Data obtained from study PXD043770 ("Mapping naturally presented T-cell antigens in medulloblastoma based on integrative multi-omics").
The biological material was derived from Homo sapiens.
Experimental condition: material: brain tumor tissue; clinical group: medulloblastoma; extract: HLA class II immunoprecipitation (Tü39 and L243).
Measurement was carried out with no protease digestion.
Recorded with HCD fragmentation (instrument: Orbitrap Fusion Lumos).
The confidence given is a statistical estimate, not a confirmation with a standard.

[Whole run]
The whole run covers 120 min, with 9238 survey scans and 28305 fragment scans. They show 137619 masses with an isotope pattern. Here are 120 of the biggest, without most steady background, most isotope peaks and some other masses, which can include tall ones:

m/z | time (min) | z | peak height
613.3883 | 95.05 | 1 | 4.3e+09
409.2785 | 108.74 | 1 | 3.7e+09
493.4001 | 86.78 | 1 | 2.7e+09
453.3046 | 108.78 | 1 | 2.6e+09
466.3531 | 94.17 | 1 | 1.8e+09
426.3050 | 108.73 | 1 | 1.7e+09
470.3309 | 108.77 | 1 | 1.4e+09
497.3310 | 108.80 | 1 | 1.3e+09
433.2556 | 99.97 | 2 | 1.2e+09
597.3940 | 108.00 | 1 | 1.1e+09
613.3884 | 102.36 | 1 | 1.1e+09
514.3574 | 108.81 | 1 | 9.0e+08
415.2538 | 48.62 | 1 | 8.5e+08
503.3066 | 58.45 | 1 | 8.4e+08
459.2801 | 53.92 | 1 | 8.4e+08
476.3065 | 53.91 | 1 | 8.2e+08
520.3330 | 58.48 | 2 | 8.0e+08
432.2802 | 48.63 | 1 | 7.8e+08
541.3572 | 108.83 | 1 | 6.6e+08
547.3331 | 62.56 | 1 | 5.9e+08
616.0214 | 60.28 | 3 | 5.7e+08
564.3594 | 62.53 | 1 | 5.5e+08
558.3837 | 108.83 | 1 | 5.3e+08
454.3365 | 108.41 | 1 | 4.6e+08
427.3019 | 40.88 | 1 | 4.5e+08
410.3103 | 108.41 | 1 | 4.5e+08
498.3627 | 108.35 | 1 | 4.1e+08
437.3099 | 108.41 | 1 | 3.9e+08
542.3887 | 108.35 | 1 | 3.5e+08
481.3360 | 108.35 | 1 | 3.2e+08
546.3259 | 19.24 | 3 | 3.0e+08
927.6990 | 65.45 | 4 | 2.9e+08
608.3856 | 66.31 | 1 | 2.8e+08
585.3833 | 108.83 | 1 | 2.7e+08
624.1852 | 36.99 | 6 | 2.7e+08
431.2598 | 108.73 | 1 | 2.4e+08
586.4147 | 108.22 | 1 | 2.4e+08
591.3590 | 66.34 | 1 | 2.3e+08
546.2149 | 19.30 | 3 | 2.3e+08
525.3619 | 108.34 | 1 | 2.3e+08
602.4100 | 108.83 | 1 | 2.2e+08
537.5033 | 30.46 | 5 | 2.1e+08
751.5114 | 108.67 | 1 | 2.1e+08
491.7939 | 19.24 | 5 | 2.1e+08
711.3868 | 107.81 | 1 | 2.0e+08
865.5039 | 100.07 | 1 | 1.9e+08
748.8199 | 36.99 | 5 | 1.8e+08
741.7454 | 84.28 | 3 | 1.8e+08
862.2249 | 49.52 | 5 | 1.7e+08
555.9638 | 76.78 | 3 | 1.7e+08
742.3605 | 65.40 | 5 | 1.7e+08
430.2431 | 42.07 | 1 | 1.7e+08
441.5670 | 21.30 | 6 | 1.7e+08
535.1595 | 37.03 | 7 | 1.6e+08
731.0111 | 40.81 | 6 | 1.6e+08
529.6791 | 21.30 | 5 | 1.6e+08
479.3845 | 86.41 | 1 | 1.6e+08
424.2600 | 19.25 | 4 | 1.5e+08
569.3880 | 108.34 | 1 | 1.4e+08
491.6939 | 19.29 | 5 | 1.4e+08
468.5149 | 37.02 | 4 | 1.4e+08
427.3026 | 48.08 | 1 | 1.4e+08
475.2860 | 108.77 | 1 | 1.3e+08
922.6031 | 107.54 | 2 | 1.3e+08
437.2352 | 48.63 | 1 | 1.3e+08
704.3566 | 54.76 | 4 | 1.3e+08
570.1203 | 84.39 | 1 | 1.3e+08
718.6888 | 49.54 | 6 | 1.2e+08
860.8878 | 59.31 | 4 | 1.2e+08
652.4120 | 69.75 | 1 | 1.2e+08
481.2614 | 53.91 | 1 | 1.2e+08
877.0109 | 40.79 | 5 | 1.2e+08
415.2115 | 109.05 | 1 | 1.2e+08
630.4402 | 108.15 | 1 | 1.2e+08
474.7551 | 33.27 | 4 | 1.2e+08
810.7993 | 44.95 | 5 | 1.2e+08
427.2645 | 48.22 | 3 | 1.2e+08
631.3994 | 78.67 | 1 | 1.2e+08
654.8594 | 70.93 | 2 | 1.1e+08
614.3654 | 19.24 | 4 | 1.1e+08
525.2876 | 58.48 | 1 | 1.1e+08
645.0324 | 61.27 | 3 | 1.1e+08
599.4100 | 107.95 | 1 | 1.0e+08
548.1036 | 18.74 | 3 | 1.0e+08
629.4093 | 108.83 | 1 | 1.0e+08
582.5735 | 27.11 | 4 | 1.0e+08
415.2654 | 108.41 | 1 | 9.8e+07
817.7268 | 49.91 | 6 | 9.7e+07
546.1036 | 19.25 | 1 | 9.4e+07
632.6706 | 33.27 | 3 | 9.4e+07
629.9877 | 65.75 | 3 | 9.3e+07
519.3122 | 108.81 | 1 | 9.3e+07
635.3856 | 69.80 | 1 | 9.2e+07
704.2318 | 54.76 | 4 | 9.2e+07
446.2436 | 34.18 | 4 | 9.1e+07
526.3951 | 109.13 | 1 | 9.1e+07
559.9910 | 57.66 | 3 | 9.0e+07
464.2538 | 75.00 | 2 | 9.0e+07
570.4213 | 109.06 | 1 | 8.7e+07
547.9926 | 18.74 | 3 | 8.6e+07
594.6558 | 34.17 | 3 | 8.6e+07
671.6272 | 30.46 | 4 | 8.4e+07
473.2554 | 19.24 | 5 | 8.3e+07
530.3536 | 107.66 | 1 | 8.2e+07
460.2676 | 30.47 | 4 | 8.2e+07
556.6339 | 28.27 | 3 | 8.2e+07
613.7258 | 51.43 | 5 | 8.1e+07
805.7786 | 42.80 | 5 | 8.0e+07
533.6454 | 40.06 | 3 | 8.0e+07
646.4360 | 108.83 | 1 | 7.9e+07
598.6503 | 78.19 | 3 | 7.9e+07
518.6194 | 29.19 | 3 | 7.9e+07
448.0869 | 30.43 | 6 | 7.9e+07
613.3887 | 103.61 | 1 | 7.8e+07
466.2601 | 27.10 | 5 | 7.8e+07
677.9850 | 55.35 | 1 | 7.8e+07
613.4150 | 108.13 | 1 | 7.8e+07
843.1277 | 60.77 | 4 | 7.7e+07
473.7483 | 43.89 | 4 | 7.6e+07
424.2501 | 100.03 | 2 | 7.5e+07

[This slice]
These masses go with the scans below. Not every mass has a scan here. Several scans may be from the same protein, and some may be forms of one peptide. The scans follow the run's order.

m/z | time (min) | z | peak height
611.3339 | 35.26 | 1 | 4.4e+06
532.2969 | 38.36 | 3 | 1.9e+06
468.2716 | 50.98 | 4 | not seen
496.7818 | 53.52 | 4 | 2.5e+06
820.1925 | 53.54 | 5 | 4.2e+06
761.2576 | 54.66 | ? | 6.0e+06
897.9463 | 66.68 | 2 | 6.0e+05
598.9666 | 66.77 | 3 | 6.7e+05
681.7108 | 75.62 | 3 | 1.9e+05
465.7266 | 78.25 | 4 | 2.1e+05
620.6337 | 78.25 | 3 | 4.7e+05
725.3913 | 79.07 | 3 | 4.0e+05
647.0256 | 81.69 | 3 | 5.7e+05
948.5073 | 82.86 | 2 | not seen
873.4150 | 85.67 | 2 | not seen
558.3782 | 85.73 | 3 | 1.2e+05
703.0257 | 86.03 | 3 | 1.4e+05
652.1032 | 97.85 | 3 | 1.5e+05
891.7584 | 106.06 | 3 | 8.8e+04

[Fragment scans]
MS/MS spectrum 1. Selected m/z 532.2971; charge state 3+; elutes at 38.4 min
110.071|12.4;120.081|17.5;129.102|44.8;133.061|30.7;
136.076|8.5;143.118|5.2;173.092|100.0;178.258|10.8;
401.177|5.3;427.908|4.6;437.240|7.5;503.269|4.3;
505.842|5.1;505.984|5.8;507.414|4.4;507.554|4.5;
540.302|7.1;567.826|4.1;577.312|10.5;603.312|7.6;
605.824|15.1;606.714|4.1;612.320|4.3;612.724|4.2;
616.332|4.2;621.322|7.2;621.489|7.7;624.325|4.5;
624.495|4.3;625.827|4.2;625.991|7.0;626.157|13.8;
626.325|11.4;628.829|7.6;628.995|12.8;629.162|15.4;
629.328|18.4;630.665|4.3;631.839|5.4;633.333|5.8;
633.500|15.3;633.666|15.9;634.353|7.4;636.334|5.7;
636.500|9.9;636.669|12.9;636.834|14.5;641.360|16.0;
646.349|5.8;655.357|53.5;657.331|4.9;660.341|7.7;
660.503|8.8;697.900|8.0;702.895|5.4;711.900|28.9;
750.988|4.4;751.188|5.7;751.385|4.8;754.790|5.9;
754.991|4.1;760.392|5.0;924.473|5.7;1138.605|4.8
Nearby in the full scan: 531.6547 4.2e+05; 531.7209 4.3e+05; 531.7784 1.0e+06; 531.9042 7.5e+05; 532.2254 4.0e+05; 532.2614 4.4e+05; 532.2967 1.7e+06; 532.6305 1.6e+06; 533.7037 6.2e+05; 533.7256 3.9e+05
First choice: no confident match

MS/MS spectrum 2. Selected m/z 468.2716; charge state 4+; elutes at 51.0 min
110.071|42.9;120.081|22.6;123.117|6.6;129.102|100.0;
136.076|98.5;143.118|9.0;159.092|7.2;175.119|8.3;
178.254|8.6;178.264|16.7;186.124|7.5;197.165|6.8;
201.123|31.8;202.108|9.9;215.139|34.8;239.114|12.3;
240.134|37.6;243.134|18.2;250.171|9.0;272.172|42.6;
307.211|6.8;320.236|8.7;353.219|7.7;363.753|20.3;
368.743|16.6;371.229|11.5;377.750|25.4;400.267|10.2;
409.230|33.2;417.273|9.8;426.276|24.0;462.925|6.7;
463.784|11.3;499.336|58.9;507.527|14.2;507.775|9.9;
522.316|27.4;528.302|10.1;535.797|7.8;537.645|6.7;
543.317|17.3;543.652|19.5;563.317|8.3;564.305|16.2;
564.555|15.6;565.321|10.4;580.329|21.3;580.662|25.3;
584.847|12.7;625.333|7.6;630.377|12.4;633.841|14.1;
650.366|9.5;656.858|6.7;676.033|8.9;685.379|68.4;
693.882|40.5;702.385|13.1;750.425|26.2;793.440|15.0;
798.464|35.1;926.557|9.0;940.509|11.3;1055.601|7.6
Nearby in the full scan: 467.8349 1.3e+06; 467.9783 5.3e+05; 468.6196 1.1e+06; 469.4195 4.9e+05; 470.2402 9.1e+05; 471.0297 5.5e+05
First choice: IEKISMLEKIYIHPR 0.99
From: Prothrombin (F2, P00734)
Peak labels: 136.076 -> immonium Y | 685.379 -> y(5) | 110.071 -> immonium H | 272.172 -> y(2) | 693.882 -> y(11)^2 | 798.464 -> y(6) | 215.139 -> a(2) | 409.230 -> y(3) | 201.123 -> internal IS | 522.316 -> y(4) | 750.425 -> y(12)^2 | 543.652 -> y(13)^3 M+1 | 243.134 -> b(2) | 543.317 -> y(13)^3 | 702.385 -> b(6) | 584.847 -> y(9)^2 | 371.229 -> b(3) | 463.784 -> y(7)^2 | 528.302 -> y(8)^2 | 650.366 -> y(10)^2 | 926.557 -> y(7) | 175.119 -> y(1) | 353.219 -> b(3)-18 | 1055.601 -> y(8) | 462.925 -> y(11)^3

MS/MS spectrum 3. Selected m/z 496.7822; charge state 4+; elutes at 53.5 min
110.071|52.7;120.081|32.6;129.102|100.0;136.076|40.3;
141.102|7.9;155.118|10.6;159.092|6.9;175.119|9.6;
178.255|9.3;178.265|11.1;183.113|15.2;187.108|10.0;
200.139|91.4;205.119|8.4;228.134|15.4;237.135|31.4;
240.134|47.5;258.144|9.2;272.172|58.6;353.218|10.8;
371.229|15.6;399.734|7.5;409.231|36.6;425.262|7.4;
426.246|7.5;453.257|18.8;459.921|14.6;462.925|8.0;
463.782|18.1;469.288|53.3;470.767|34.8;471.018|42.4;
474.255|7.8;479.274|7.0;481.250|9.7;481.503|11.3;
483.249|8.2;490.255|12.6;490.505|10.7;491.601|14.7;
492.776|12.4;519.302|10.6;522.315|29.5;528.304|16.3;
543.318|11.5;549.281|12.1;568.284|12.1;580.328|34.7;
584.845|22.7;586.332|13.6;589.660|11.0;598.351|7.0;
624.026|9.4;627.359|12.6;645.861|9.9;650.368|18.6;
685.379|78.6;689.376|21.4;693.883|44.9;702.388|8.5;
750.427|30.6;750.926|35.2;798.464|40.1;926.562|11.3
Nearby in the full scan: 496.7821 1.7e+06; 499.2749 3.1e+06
Relative to scan 2, the neutral mass is about 114.04 Da heavier. Recurring here: that scan's y(7), y(7)^2, y(8)^2, y(9)^2, y(11)^2, y(11)^3, y(12)^2 and y(13)^3.
First choice: NIEKISMLEKIYIHPR 0.99
From: Prothrombin (F2, P00734)
Peak labels: 200.139 -> a(2) | 272.172 -> y(2) | 110.071 -> immonium H | 240.134 -> internal EK-18 | 693.883 -> y(11)^2 | 136.076 -> immonium Y | 798.464 -> y(6) | 409.231 -> y(3) | 750.926 -> y(12)^2 M+1 | 750.427 -> y(12)^2 | 522.315 -> y(4) | 584.845 -> y(9)^2 | 650.368 -> b(11)^2 | 463.782 -> y(7)^2 | 528.304 -> y(8)^2 | 371.229 -> internal IEK | 228.134 -> b(2) | 586.332 -> y(14)^3 | 543.318 -> y(13)^3 | 926.562 -> y(7) | 353.218 -> internal IEK-18 | 519.302 -> y(8)-18^2 | 175.119 -> y(1) | 624.026 -> y(15)^3 | 258.144 -> internal EK | 205.119 -> y(3)^2 | 462.925 -> y(11)^3 | 399.734 -> y(6)^2 | 598.351 -> b(5)

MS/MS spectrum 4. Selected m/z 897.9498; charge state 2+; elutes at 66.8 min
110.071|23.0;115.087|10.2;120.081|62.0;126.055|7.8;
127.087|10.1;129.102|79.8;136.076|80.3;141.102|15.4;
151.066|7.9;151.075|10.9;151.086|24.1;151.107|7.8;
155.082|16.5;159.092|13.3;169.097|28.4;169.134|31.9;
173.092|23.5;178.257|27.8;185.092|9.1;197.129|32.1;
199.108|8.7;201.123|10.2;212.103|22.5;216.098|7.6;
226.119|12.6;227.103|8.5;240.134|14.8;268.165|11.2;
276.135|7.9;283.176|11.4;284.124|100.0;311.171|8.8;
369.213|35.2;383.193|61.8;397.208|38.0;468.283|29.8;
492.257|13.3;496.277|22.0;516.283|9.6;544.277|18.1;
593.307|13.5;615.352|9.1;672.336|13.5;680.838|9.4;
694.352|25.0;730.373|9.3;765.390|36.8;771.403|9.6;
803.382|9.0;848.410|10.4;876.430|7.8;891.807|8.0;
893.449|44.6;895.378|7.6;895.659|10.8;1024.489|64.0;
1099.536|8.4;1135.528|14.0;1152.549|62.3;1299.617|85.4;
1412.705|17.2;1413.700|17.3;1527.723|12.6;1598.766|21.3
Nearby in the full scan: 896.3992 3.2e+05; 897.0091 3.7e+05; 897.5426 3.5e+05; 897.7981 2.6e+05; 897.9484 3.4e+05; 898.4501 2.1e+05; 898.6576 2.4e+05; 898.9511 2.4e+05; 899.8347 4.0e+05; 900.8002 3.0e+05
First choice: VPADIFQMQATTRYPG 0.99
From: Fibulin-5 (FBLN5, Q9UBX5)
Peak labels: 284.124 -> internal PAD | 1299.617 -> y(11) | 136.076 -> immonium Y | 1024.489 -> y(9) | 1152.549 -> y(10) | 120.081 -> immonium F | 383.193 -> b(4) | 893.449 -> y(8) | 397.208 -> internal PADI | 765.390 -> y(7) | 197.129 -> b(2) | 169.134 -> a(2) | 468.283 -> a(5) | 169.097 -> internal PA | 694.352 -> y(6) | 173.092 -> y(2) | 496.277 -> b(5) | 1598.766 -> y(14) | 544.277 -> internal PADIF | 1413.700 -> y(12) M+1 | 1412.705 -> y(12) | 155.082 -> y(2)-18 | 141.102 -> internal PA-28 | 1135.528 -> y(10)-17 | 593.307 -> y(5) | 672.336 -> internal PADIFQ | 492.257 -> y(4) | 1527.723 -> y(13) | 268.165 -> b(3) | 848.410 -> y(15)^2 | 771.403 -> b(7) | 730.373 -> b(13)^2 | 276.135 -> internal FQ | 876.430 -> y(8)-17

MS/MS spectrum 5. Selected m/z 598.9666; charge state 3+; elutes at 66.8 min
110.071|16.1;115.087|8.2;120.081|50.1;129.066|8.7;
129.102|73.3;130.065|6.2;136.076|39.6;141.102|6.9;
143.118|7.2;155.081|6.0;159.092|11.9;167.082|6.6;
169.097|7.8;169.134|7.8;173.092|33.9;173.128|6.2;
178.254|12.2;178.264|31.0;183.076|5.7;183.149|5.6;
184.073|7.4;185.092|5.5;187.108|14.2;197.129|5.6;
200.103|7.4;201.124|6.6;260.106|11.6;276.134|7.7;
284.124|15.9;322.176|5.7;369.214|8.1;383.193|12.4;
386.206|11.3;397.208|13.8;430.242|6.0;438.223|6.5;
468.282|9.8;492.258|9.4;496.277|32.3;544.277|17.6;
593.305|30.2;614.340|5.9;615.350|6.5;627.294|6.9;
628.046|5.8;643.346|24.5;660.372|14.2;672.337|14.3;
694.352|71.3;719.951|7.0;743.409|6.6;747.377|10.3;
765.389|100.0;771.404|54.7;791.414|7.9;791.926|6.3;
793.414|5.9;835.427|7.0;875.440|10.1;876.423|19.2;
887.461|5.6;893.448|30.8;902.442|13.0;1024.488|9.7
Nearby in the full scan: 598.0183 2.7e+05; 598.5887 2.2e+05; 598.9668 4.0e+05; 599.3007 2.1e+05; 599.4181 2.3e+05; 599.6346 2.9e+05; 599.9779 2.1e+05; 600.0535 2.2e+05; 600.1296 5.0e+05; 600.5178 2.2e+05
The same neutral mass as scan 4, in a different charge state and at about the same time. The peaks in common include scan 4's b(7), y(2), y(4), y(5), y(6), y(7), y(8) and y(9).
First choice: VPADIFQMQATTRYPG 0.99
From: Fibulin-5 (FBLN5, Q9UBX5)
Peak labels: 765.389 -> y(7) | 694.352 -> y(6) | 771.404 -> b(7) | 120.081 -> immonium F | 136.076 -> immonium Y | 173.092 -> y(2) | 496.277 -> b(5) | 893.448 -> y(8) | 593.305 -> y(5) | 643.346 -> b(6) | 876.423 -> y(8)-17 | 544.277 -> internal PADIF | 284.124 -> internal PAD | 672.337 -> internal PADIFQ | 397.208 -> internal PADI | 902.442 -> b(8) | 383.193 -> b(4) | 260.106 -> internal QM | 747.377 -> y(7)-18 | 875.440 -> y(8)-18 | 468.282 -> a(5) | 1024.488 -> y(9) | 492.258 -> y(4) | 169.097 -> internal PA | 169.134 -> a(2) | 276.134 -> internal FQ | 200.103 -> internal QA | 141.102 -> internal PA-28 | 743.409 -> a(7) | 615.350 -> a(6) | 438.223 -> y(8)-18^2 | 155.081 -> y(2)-18 | 430.242 -> internal ATTR | 197.129 -> b(2)

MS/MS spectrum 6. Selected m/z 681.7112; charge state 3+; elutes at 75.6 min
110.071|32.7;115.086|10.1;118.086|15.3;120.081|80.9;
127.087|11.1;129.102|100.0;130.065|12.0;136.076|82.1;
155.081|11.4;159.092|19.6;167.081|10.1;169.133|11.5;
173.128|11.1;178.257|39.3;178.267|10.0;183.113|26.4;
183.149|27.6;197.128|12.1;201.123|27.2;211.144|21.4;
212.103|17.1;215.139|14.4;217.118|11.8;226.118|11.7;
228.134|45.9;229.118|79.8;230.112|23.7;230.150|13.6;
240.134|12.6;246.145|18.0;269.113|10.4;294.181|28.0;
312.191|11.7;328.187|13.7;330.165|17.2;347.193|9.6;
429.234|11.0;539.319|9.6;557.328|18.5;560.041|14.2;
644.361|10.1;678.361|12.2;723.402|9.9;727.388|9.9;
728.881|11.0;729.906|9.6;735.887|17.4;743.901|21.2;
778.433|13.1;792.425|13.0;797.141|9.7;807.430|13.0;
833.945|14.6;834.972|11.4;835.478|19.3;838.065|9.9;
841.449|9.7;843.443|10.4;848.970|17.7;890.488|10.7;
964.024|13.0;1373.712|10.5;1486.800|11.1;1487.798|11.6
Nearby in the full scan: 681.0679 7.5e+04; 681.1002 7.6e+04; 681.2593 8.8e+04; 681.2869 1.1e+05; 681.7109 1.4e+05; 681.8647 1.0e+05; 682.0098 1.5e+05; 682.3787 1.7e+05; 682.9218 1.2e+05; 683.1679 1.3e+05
First choice: IDVTKSYYQKFLPLTQV 0.99
From: Dynactin subunit 5 (DCTN5, Q9BTE1)
Peak labels: 136.076 -> immonium Y | 120.081 -> immonium F | 229.118 -> b(2) | 228.134 -> y(2)-18 | 294.181 -> internal PLT-18 | 201.123 -> a(2) | 743.901 -> b(12)^2 | 557.328 -> b(5) | 246.145 -> y(2) | 848.970 -> b(14)^2 | 330.165 -> y(3)-17 | 118.086 -> y(1) | 328.187 -> b(3) | 807.430 -> b(7) | 792.425 -> b(13)^2 | 312.191 -> internal PLT | 1487.798 -> b(12) M+1 | 1486.800 -> b(12) | 429.234 -> b(4) | 890.488 -> b(15)-18^2 | 1373.712 -> b(11) | 644.361 -> b(6) | 347.193 -> y(3) | 539.319 -> b(5)-18

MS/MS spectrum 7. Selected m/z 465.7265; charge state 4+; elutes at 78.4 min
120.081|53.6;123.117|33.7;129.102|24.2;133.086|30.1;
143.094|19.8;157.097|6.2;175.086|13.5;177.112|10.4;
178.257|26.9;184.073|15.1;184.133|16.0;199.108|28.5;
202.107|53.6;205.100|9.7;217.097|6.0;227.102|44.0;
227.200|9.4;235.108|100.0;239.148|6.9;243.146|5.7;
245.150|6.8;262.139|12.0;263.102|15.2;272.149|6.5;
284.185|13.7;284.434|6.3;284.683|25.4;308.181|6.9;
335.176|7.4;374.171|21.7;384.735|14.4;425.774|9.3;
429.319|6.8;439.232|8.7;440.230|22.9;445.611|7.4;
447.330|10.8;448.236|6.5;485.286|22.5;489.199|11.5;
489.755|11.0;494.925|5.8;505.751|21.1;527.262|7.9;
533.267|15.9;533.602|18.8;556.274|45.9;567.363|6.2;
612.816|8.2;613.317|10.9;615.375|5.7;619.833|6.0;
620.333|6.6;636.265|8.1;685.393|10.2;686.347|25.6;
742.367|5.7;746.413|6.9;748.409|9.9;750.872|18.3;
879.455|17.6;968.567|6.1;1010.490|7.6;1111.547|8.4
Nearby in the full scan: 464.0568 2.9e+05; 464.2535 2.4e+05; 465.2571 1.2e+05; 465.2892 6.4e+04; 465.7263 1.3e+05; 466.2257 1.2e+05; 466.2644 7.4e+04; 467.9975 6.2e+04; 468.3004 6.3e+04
First choice: DFPEFLTMMARKMKD 0.99
From: Calmodulin-1 (CALM1, P0DP23)
Peak labels: 235.108 -> a(2) | 120.081 -> immonium F | 556.274 -> y(9)^2 | 686.347 -> y(11)^2 | 440.230 -> y(7)^2 | 374.171 -> internal FPE | 505.751 -> y(8)^2 | 533.602 -> y(13)^3 M+1 | 750.872 -> y(12)^2 | 879.455 -> y(7) | 533.267 -> y(13)^3 | 263.102 -> b(2) | 262.139 -> y(2) | 489.199 -> b(4) | 613.317 -> y(10)^2 M+1 | 748.409 -> y(6) | 1111.547 -> y(9) | 612.816 -> y(10)^2 | 636.265 -> b(5) | 1010.490 -> y(8)

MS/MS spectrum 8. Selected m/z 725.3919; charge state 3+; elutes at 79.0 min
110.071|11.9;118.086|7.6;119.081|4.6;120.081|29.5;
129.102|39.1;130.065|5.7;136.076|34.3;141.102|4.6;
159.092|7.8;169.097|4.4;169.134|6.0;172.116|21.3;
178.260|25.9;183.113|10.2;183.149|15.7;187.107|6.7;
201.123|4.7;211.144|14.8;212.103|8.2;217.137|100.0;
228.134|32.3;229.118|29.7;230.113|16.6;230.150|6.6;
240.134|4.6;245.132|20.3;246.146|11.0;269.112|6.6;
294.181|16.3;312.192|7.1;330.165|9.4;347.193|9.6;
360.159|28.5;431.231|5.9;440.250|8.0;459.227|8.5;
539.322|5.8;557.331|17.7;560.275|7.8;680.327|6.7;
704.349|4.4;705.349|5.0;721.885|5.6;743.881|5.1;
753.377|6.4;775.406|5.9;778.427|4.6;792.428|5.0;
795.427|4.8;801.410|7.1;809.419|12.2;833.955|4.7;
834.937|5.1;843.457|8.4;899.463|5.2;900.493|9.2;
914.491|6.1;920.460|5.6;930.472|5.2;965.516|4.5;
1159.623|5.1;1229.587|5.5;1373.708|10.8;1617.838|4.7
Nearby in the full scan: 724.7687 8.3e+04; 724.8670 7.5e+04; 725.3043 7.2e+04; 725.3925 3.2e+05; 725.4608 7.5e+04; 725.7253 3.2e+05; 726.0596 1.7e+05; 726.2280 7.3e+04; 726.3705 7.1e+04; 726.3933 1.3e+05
Compared with scan 6, the neutral mass is about 131.04 Da heavier. Recurring here: that scan's y(1), y(2) and y(3). Shifted by that mass: scan 6's b(2) to 360.159 (b(3) here), b(3) to 459.227 (b(4) here), b(4) to 560.275 (b(5) here), b(6) to 775.406 (b(7) here), b(12) to 1617.838 (b(13) here).
First choice: MIDVTKSYYQKFLPLTQV 0.99
From: Dynactin subunit 5 (DCTN5, Q9BTE1)
Peak labels: 217.137 -> a(2) | 136.076 -> immonium Y | 228.134 -> y(2)-18 | 229.118 -> y(2)-17 | 120.081 -> immonium F | 360.159 -> b(3) | 245.132 -> b(2) | 557.331 -> y(5) | 230.113 -> internal TQ | 294.181 -> internal PLT-18 | 183.149 -> internal LP-28 | 211.144 -> internal LP | 809.419 -> b(13)^2 | 246.146 -> y(2) | 183.113 -> internal VT-18 | 347.193 -> y(3) | 330.165 -> y(3)-17 | 459.227 -> b(4) | 212.103 -> internal TQ-18 | 440.250 -> internal PLTQ | 560.275 -> b(5) | 118.086 -> y(1) | 312.192 -> internal PLT | 230.150 -> internal TK | 914.491 -> b(15)^2 | 431.231 -> a(4) | 775.406 -> b(7) | 539.322 -> y(5)-18 | 920.460 -> b(8)-18 | 1229.587 -> b(10) | 743.881 -> b(12)-18^2 | 201.123 -> internal VT | 1617.838 -> b(13) | 965.516 -> y(16)^2

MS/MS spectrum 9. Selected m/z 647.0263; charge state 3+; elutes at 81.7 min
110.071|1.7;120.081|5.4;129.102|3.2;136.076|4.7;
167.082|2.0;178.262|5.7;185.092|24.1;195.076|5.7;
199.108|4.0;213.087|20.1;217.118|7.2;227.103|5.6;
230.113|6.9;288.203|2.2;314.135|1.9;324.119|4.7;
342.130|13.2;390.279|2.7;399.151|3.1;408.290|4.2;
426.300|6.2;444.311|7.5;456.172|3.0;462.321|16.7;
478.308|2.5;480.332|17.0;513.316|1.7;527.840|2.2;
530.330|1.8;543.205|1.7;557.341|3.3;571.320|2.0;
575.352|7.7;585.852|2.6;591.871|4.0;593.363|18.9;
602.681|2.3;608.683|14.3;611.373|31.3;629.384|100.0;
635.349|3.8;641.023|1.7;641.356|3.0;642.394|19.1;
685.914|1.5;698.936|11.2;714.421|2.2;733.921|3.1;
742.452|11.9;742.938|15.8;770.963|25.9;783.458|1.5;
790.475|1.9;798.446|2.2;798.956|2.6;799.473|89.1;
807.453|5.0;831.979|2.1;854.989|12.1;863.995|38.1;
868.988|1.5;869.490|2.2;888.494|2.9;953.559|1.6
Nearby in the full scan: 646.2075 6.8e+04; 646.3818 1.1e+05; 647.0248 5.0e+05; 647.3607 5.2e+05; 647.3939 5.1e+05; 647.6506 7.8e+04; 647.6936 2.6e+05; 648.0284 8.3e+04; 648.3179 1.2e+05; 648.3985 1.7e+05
First choice: DPEGGSITQVARVVIERI 0.99
From: Spondin-1 (SPON1, Q9HCB6)
Peak labels: 799.473 -> y(15)^2 | 863.995 -> y(16)^2 | 770.963 -> y(14)^2 | 185.092 -> a(2) | 213.087 -> b(2) | 642.394 -> y(11)^2 | 608.683 -> y(17)^3 | 342.130 -> b(3) | 854.989 -> y(16)-18^2 | 742.452 -> y(13)^2 | 698.936 -> y(12)^2 | 230.113 -> internal TQ | 195.076 -> b(2)-18 | 227.103 -> internal PE | 324.119 -> b(3)-18 | 199.108 -> internal PE-28 | 591.871 -> y(10)^2 | 399.151 -> b(4) | 456.172 -> b(5) | 641.356 -> prec-17^3 | 478.308 -> y(8)^2 | 288.203 -> y(2) | 527.840 -> y(9)^2 | 314.135 -> a(3) | 790.475 -> y(15)-18^2 | 530.330 -> y(4) | 641.023 -> prec-18^3 | 543.205 -> b(6)

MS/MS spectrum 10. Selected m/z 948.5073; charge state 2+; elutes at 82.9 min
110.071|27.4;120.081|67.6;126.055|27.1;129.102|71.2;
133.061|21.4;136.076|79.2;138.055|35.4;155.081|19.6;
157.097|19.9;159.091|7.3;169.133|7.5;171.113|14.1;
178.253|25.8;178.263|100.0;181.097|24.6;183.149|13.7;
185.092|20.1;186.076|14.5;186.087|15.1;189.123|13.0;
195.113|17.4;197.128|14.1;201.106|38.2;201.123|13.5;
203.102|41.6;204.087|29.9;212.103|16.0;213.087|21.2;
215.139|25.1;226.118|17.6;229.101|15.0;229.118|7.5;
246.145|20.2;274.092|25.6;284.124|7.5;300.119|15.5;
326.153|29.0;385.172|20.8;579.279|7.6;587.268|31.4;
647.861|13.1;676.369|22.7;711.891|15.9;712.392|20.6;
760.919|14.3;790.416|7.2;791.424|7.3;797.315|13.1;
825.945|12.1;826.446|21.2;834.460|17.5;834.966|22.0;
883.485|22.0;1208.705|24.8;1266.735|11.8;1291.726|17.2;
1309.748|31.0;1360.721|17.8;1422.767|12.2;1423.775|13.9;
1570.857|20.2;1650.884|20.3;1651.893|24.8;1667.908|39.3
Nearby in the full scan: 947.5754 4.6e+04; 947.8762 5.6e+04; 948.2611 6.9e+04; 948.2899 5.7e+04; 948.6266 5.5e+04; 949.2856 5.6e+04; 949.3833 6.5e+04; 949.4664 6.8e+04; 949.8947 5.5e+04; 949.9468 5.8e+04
First choice: MPPPLPTRVDFSLAGALN 0.90
From: Glial fibrillary acidic protein (GFAP, P14136)
Peak labels: 120.081 -> immonium F | 1667.908 -> y(16) | 201.106 -> a(2) | 326.153 -> b(3) | 834.966 -> y(16)^2 M+1 | 133.061 -> y(1) | 1570.857 -> y(15) | 246.145 -> y(2) | 1360.721 -> y(13) | 834.460 -> y(16)^2 | 229.101 -> b(2) | 229.118 -> y(2)-17 | 790.416 -> b(15)^2

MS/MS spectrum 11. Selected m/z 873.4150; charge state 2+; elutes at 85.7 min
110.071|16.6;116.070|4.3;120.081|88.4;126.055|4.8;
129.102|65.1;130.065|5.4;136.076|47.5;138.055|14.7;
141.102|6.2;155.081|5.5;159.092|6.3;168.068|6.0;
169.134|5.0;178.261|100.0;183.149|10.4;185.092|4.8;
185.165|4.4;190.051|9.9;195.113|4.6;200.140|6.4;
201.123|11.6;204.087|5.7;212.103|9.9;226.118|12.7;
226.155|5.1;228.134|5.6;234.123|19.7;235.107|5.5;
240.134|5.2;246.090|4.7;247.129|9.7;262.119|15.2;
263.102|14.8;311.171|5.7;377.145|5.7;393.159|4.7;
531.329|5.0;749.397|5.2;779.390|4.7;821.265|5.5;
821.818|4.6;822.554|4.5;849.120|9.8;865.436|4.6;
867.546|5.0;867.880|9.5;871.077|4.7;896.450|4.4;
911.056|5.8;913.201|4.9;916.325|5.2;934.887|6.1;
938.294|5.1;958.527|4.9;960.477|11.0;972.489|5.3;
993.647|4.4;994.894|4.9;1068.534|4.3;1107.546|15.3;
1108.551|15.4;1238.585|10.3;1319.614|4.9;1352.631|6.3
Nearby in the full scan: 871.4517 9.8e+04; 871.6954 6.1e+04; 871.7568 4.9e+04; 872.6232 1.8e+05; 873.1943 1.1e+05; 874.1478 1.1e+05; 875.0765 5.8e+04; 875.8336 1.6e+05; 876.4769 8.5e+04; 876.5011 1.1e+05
First choice: AKFALNGEEFMNFDL 0.99
From: IgG receptor FcRn large subunit p51 (FCGRT, P55899)
Peak labels: 120.081 -> immonium F | 1108.551 -> b(10) M+1 | 1107.546 -> b(10) | 960.477 -> b(9) | 1238.585 -> b(11) | 247.129 -> y(2) | 200.140 -> b(2) | 1352.631 -> b(12) | 377.145 -> internal NFD | 531.329 -> b(5) | 393.159 -> internal FMN

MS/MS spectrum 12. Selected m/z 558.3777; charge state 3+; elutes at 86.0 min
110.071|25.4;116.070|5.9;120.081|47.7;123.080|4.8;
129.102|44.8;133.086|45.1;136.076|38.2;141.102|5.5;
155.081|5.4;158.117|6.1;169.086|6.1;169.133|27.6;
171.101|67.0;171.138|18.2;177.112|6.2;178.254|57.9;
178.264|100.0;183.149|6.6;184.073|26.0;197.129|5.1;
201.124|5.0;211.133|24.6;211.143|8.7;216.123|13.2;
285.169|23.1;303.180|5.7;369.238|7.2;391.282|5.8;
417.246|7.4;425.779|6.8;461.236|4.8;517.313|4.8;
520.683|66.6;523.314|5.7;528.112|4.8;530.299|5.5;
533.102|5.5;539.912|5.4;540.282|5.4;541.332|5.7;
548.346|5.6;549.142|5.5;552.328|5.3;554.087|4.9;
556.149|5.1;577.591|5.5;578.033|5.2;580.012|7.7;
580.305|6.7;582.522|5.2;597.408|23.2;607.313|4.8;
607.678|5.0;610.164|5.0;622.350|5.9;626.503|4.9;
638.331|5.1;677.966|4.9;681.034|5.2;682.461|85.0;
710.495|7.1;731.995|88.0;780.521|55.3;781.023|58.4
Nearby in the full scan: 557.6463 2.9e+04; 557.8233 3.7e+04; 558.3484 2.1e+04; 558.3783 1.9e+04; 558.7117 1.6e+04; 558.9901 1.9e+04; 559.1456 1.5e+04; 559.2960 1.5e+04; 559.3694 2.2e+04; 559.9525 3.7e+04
First choice: LPVASRLLLLPRVLL 0.99
From: Protein CutA (CUTA, O60888)
Peak labels: 731.995 -> y(13)^2 | 682.461 -> y(12)^2 | 520.683 -> y(14)^3 | 781.023 -> y(14)^2 M+1 | 780.521 -> y(14)^2 | 597.408 -> y(5) | 211.143 -> b(2) | 369.238 -> b(7)^2 | 710.495 -> y(6) | 425.779 -> b(8)^2 | 183.149 -> a(2)

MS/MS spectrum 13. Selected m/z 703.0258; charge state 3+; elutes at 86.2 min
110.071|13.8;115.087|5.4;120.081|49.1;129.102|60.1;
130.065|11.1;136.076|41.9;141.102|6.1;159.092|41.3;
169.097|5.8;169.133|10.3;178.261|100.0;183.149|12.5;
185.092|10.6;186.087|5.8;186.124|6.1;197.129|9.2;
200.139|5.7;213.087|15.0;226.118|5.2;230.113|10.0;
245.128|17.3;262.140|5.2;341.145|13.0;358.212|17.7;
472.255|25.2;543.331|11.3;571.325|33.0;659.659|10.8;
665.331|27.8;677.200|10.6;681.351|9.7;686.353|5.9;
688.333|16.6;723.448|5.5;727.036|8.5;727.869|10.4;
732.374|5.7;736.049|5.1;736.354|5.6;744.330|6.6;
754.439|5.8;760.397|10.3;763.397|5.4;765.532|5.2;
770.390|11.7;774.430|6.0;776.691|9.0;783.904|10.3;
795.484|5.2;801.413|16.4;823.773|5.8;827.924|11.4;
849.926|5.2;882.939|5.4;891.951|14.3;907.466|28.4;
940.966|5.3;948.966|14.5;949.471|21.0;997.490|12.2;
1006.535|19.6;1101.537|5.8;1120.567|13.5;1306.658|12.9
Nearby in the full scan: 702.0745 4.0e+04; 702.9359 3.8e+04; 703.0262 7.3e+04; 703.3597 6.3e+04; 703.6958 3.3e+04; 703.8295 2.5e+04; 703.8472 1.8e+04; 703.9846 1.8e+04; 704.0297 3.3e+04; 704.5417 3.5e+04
First choice: LPDQSFLWNVFQRVDKD 0.99
From: Programmed cell death protein 6 (PDCD6, O75340)
Peak labels: 120.081 -> immonium F | 159.092 -> immonium W | 907.466 -> y(7) | 665.331 -> y(16)^3 | 949.471 -> y(15)^2 M+1 | 1006.535 -> y(8) | 688.333 -> b(6) | 801.413 -> b(7) | 948.966 -> y(15)^2 | 1120.567 -> y(9) | 341.145 -> internal PDQ | 1306.658 -> y(10) | 183.149 -> a(2) | 997.490 -> y(16)^2 | 783.904 -> y(12)^2 | 760.397 -> y(6) | 1101.537 -> b(9) | 882.939 -> y(14)-17^2 | 262.140 -> y(2)

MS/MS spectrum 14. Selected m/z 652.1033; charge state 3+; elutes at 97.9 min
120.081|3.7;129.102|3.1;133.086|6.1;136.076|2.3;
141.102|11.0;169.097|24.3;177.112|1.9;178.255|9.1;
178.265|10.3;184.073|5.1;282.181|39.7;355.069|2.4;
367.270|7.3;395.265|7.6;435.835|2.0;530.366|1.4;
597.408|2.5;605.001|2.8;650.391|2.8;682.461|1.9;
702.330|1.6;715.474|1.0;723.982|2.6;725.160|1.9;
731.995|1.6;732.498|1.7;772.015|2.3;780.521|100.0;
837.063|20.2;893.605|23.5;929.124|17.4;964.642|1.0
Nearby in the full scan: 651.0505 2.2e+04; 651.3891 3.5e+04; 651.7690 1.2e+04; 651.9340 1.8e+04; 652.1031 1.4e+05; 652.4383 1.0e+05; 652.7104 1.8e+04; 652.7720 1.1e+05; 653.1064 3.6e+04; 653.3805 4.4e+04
Against scan 12, this peptide measures about 281.18 Da heavier. The peaks in common include scan 12's y(5), y(12)^2, y(13)^2 and y(14)^2.
First choice: PALLPVASRLLLLPRVLL 0.90
From: Protein CutA (CUTA, O60888)
Peak labels: 780.521 -> y(14)^2 | 282.181 -> b(3) | 169.097 -> b(2) | 893.605 -> y(16)^2 | 837.063 -> y(15)^2 | 929.124 -> y(17)^2 | 141.102 -> a(2) | 395.265 -> b(4) | 367.270 -> a(4) | 597.408 -> y(5) | 772.015 -> y(14)-17^2 | 682.461 -> y(12)^2 | 732.498 -> y(13)^2 M+1 | 731.995 -> y(13)^2

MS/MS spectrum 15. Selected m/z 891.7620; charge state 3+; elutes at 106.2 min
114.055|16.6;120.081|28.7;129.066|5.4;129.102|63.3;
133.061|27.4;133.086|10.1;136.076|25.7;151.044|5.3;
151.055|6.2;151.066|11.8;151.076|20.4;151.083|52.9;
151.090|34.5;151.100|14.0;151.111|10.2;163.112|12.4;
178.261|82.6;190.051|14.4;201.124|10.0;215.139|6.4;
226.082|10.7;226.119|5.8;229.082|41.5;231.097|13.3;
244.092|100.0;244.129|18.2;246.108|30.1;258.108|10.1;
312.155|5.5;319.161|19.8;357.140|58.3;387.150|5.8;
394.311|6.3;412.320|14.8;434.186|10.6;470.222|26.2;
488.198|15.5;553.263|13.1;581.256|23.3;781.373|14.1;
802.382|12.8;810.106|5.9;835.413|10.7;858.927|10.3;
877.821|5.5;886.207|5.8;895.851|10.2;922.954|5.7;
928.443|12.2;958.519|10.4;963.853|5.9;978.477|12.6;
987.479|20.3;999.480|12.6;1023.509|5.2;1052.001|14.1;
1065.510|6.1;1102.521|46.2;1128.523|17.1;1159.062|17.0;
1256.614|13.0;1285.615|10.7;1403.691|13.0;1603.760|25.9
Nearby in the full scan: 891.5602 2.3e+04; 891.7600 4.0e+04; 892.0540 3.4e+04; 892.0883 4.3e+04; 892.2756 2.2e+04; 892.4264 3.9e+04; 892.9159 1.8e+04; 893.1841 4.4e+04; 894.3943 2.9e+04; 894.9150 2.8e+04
First choice: [Acetyl]-ADQLTEEQIAEFKEAFSLFDKDG 0.99
From: Calmodulin-1 (CALM1, P0DP23)
Peak labels: 244.092 -> internal DQ | 357.140 -> b(3) | 1102.521 -> y(19)^2 | 229.082 -> b(2) | 120.081 -> immonium F | 470.222 -> b(4) | 1603.760 -> y(14) | 581.256 -> y(5) | 151.076 -> y(3)-18^2 | 987.479 -> y(17)^2 | 319.161 -> y(3) | 244.129 -> internal DK | 1128.523 -> y(10) | 1159.062 -> y(20)^2 | 114.055 -> b(1) | 488.198 -> internal TEEQ | 1052.001 -> y(18)^2 | 781.373 -> y(7) | 231.097 -> internal TE | 553.263 -> b(5)-18 | 1256.614 -> y(11) | 1403.691 -> y(12) | 802.382 -> y(14)^2 | 999.480 -> y(9) | 978.477 -> y(17)-18^2 | 928.443 -> y(8) | 434.186 -> y(4) | 858.927 -> y(15)^2 | 258.108 -> internal EQ | 201.124 -> internal SL | 215.139 -> internal LT | 387.150 -> internal EEQ | 922.954 -> y(16)^2

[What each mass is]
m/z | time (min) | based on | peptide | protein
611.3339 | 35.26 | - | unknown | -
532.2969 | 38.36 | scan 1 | unknown | -
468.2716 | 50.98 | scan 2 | IEKISMLEKIYIHPR | F2
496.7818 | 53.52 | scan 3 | NIEKISMLEKIYIHPR | F2
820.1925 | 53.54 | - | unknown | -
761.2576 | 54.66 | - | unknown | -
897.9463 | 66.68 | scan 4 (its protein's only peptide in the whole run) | VPADIFQMQATTRYPG | FBLN5 (rests on one peptide)
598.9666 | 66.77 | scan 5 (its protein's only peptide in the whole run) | VPADIFQMQATTRYPG | FBLN5 (rests on one peptide)
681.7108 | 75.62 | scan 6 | IDVTKSYYQKFLPLTQV | DCTN5
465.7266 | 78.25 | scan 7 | DFPEFLTMMARKMKD | CALM1
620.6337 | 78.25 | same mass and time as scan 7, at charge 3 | DFPEFLTMMARKMKD | CALM1
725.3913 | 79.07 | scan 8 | MIDVTKSYYQKFLPLTQV | DCTN5
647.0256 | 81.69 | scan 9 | DPEGGSITQVARVVIERI | SPON1
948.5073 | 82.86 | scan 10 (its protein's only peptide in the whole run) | MPPPLPTRVDFSLAGALN | GFAP (rests on one peptide)
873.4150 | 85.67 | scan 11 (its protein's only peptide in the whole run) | AKFALNGEEFMNFDL | FCGRT (rests on one peptide)
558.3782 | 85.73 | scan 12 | LPVASRLLLLPRVLL | CUTA
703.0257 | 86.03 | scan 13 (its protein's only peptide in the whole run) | LPDQSFLWNVFQRVDKD | PDCD6 (rests on one peptide)
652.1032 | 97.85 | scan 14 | PALLPVASRLLLLPRVLL | CUTA
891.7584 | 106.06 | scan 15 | [Acetyl]-ADQLTEEQIAEFKEAFSLFDKDG | CALM1

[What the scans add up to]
- Scans 2 and 3: 2 peptides of Prothrombin (F2, P00734). These scans cover residues 437-452 of its 622 residues.
- Scans 6 and 8: 2 peptides of Dynactin subunit 5 (DCTN5, Q9BTE1). These scans cover residues 165-182 of its 182 residues.
- Scans 7 and 15: 2 peptides of Calmodulin-1 (CALM1, P0DP23). These scans cover residues 2-24 and 65-79 of its 149 residues.
- Scans 12 and 14: 2 peptides of Protein CutA (CUTA, O60888). These scans cover residues 25-42 of its 179 residues.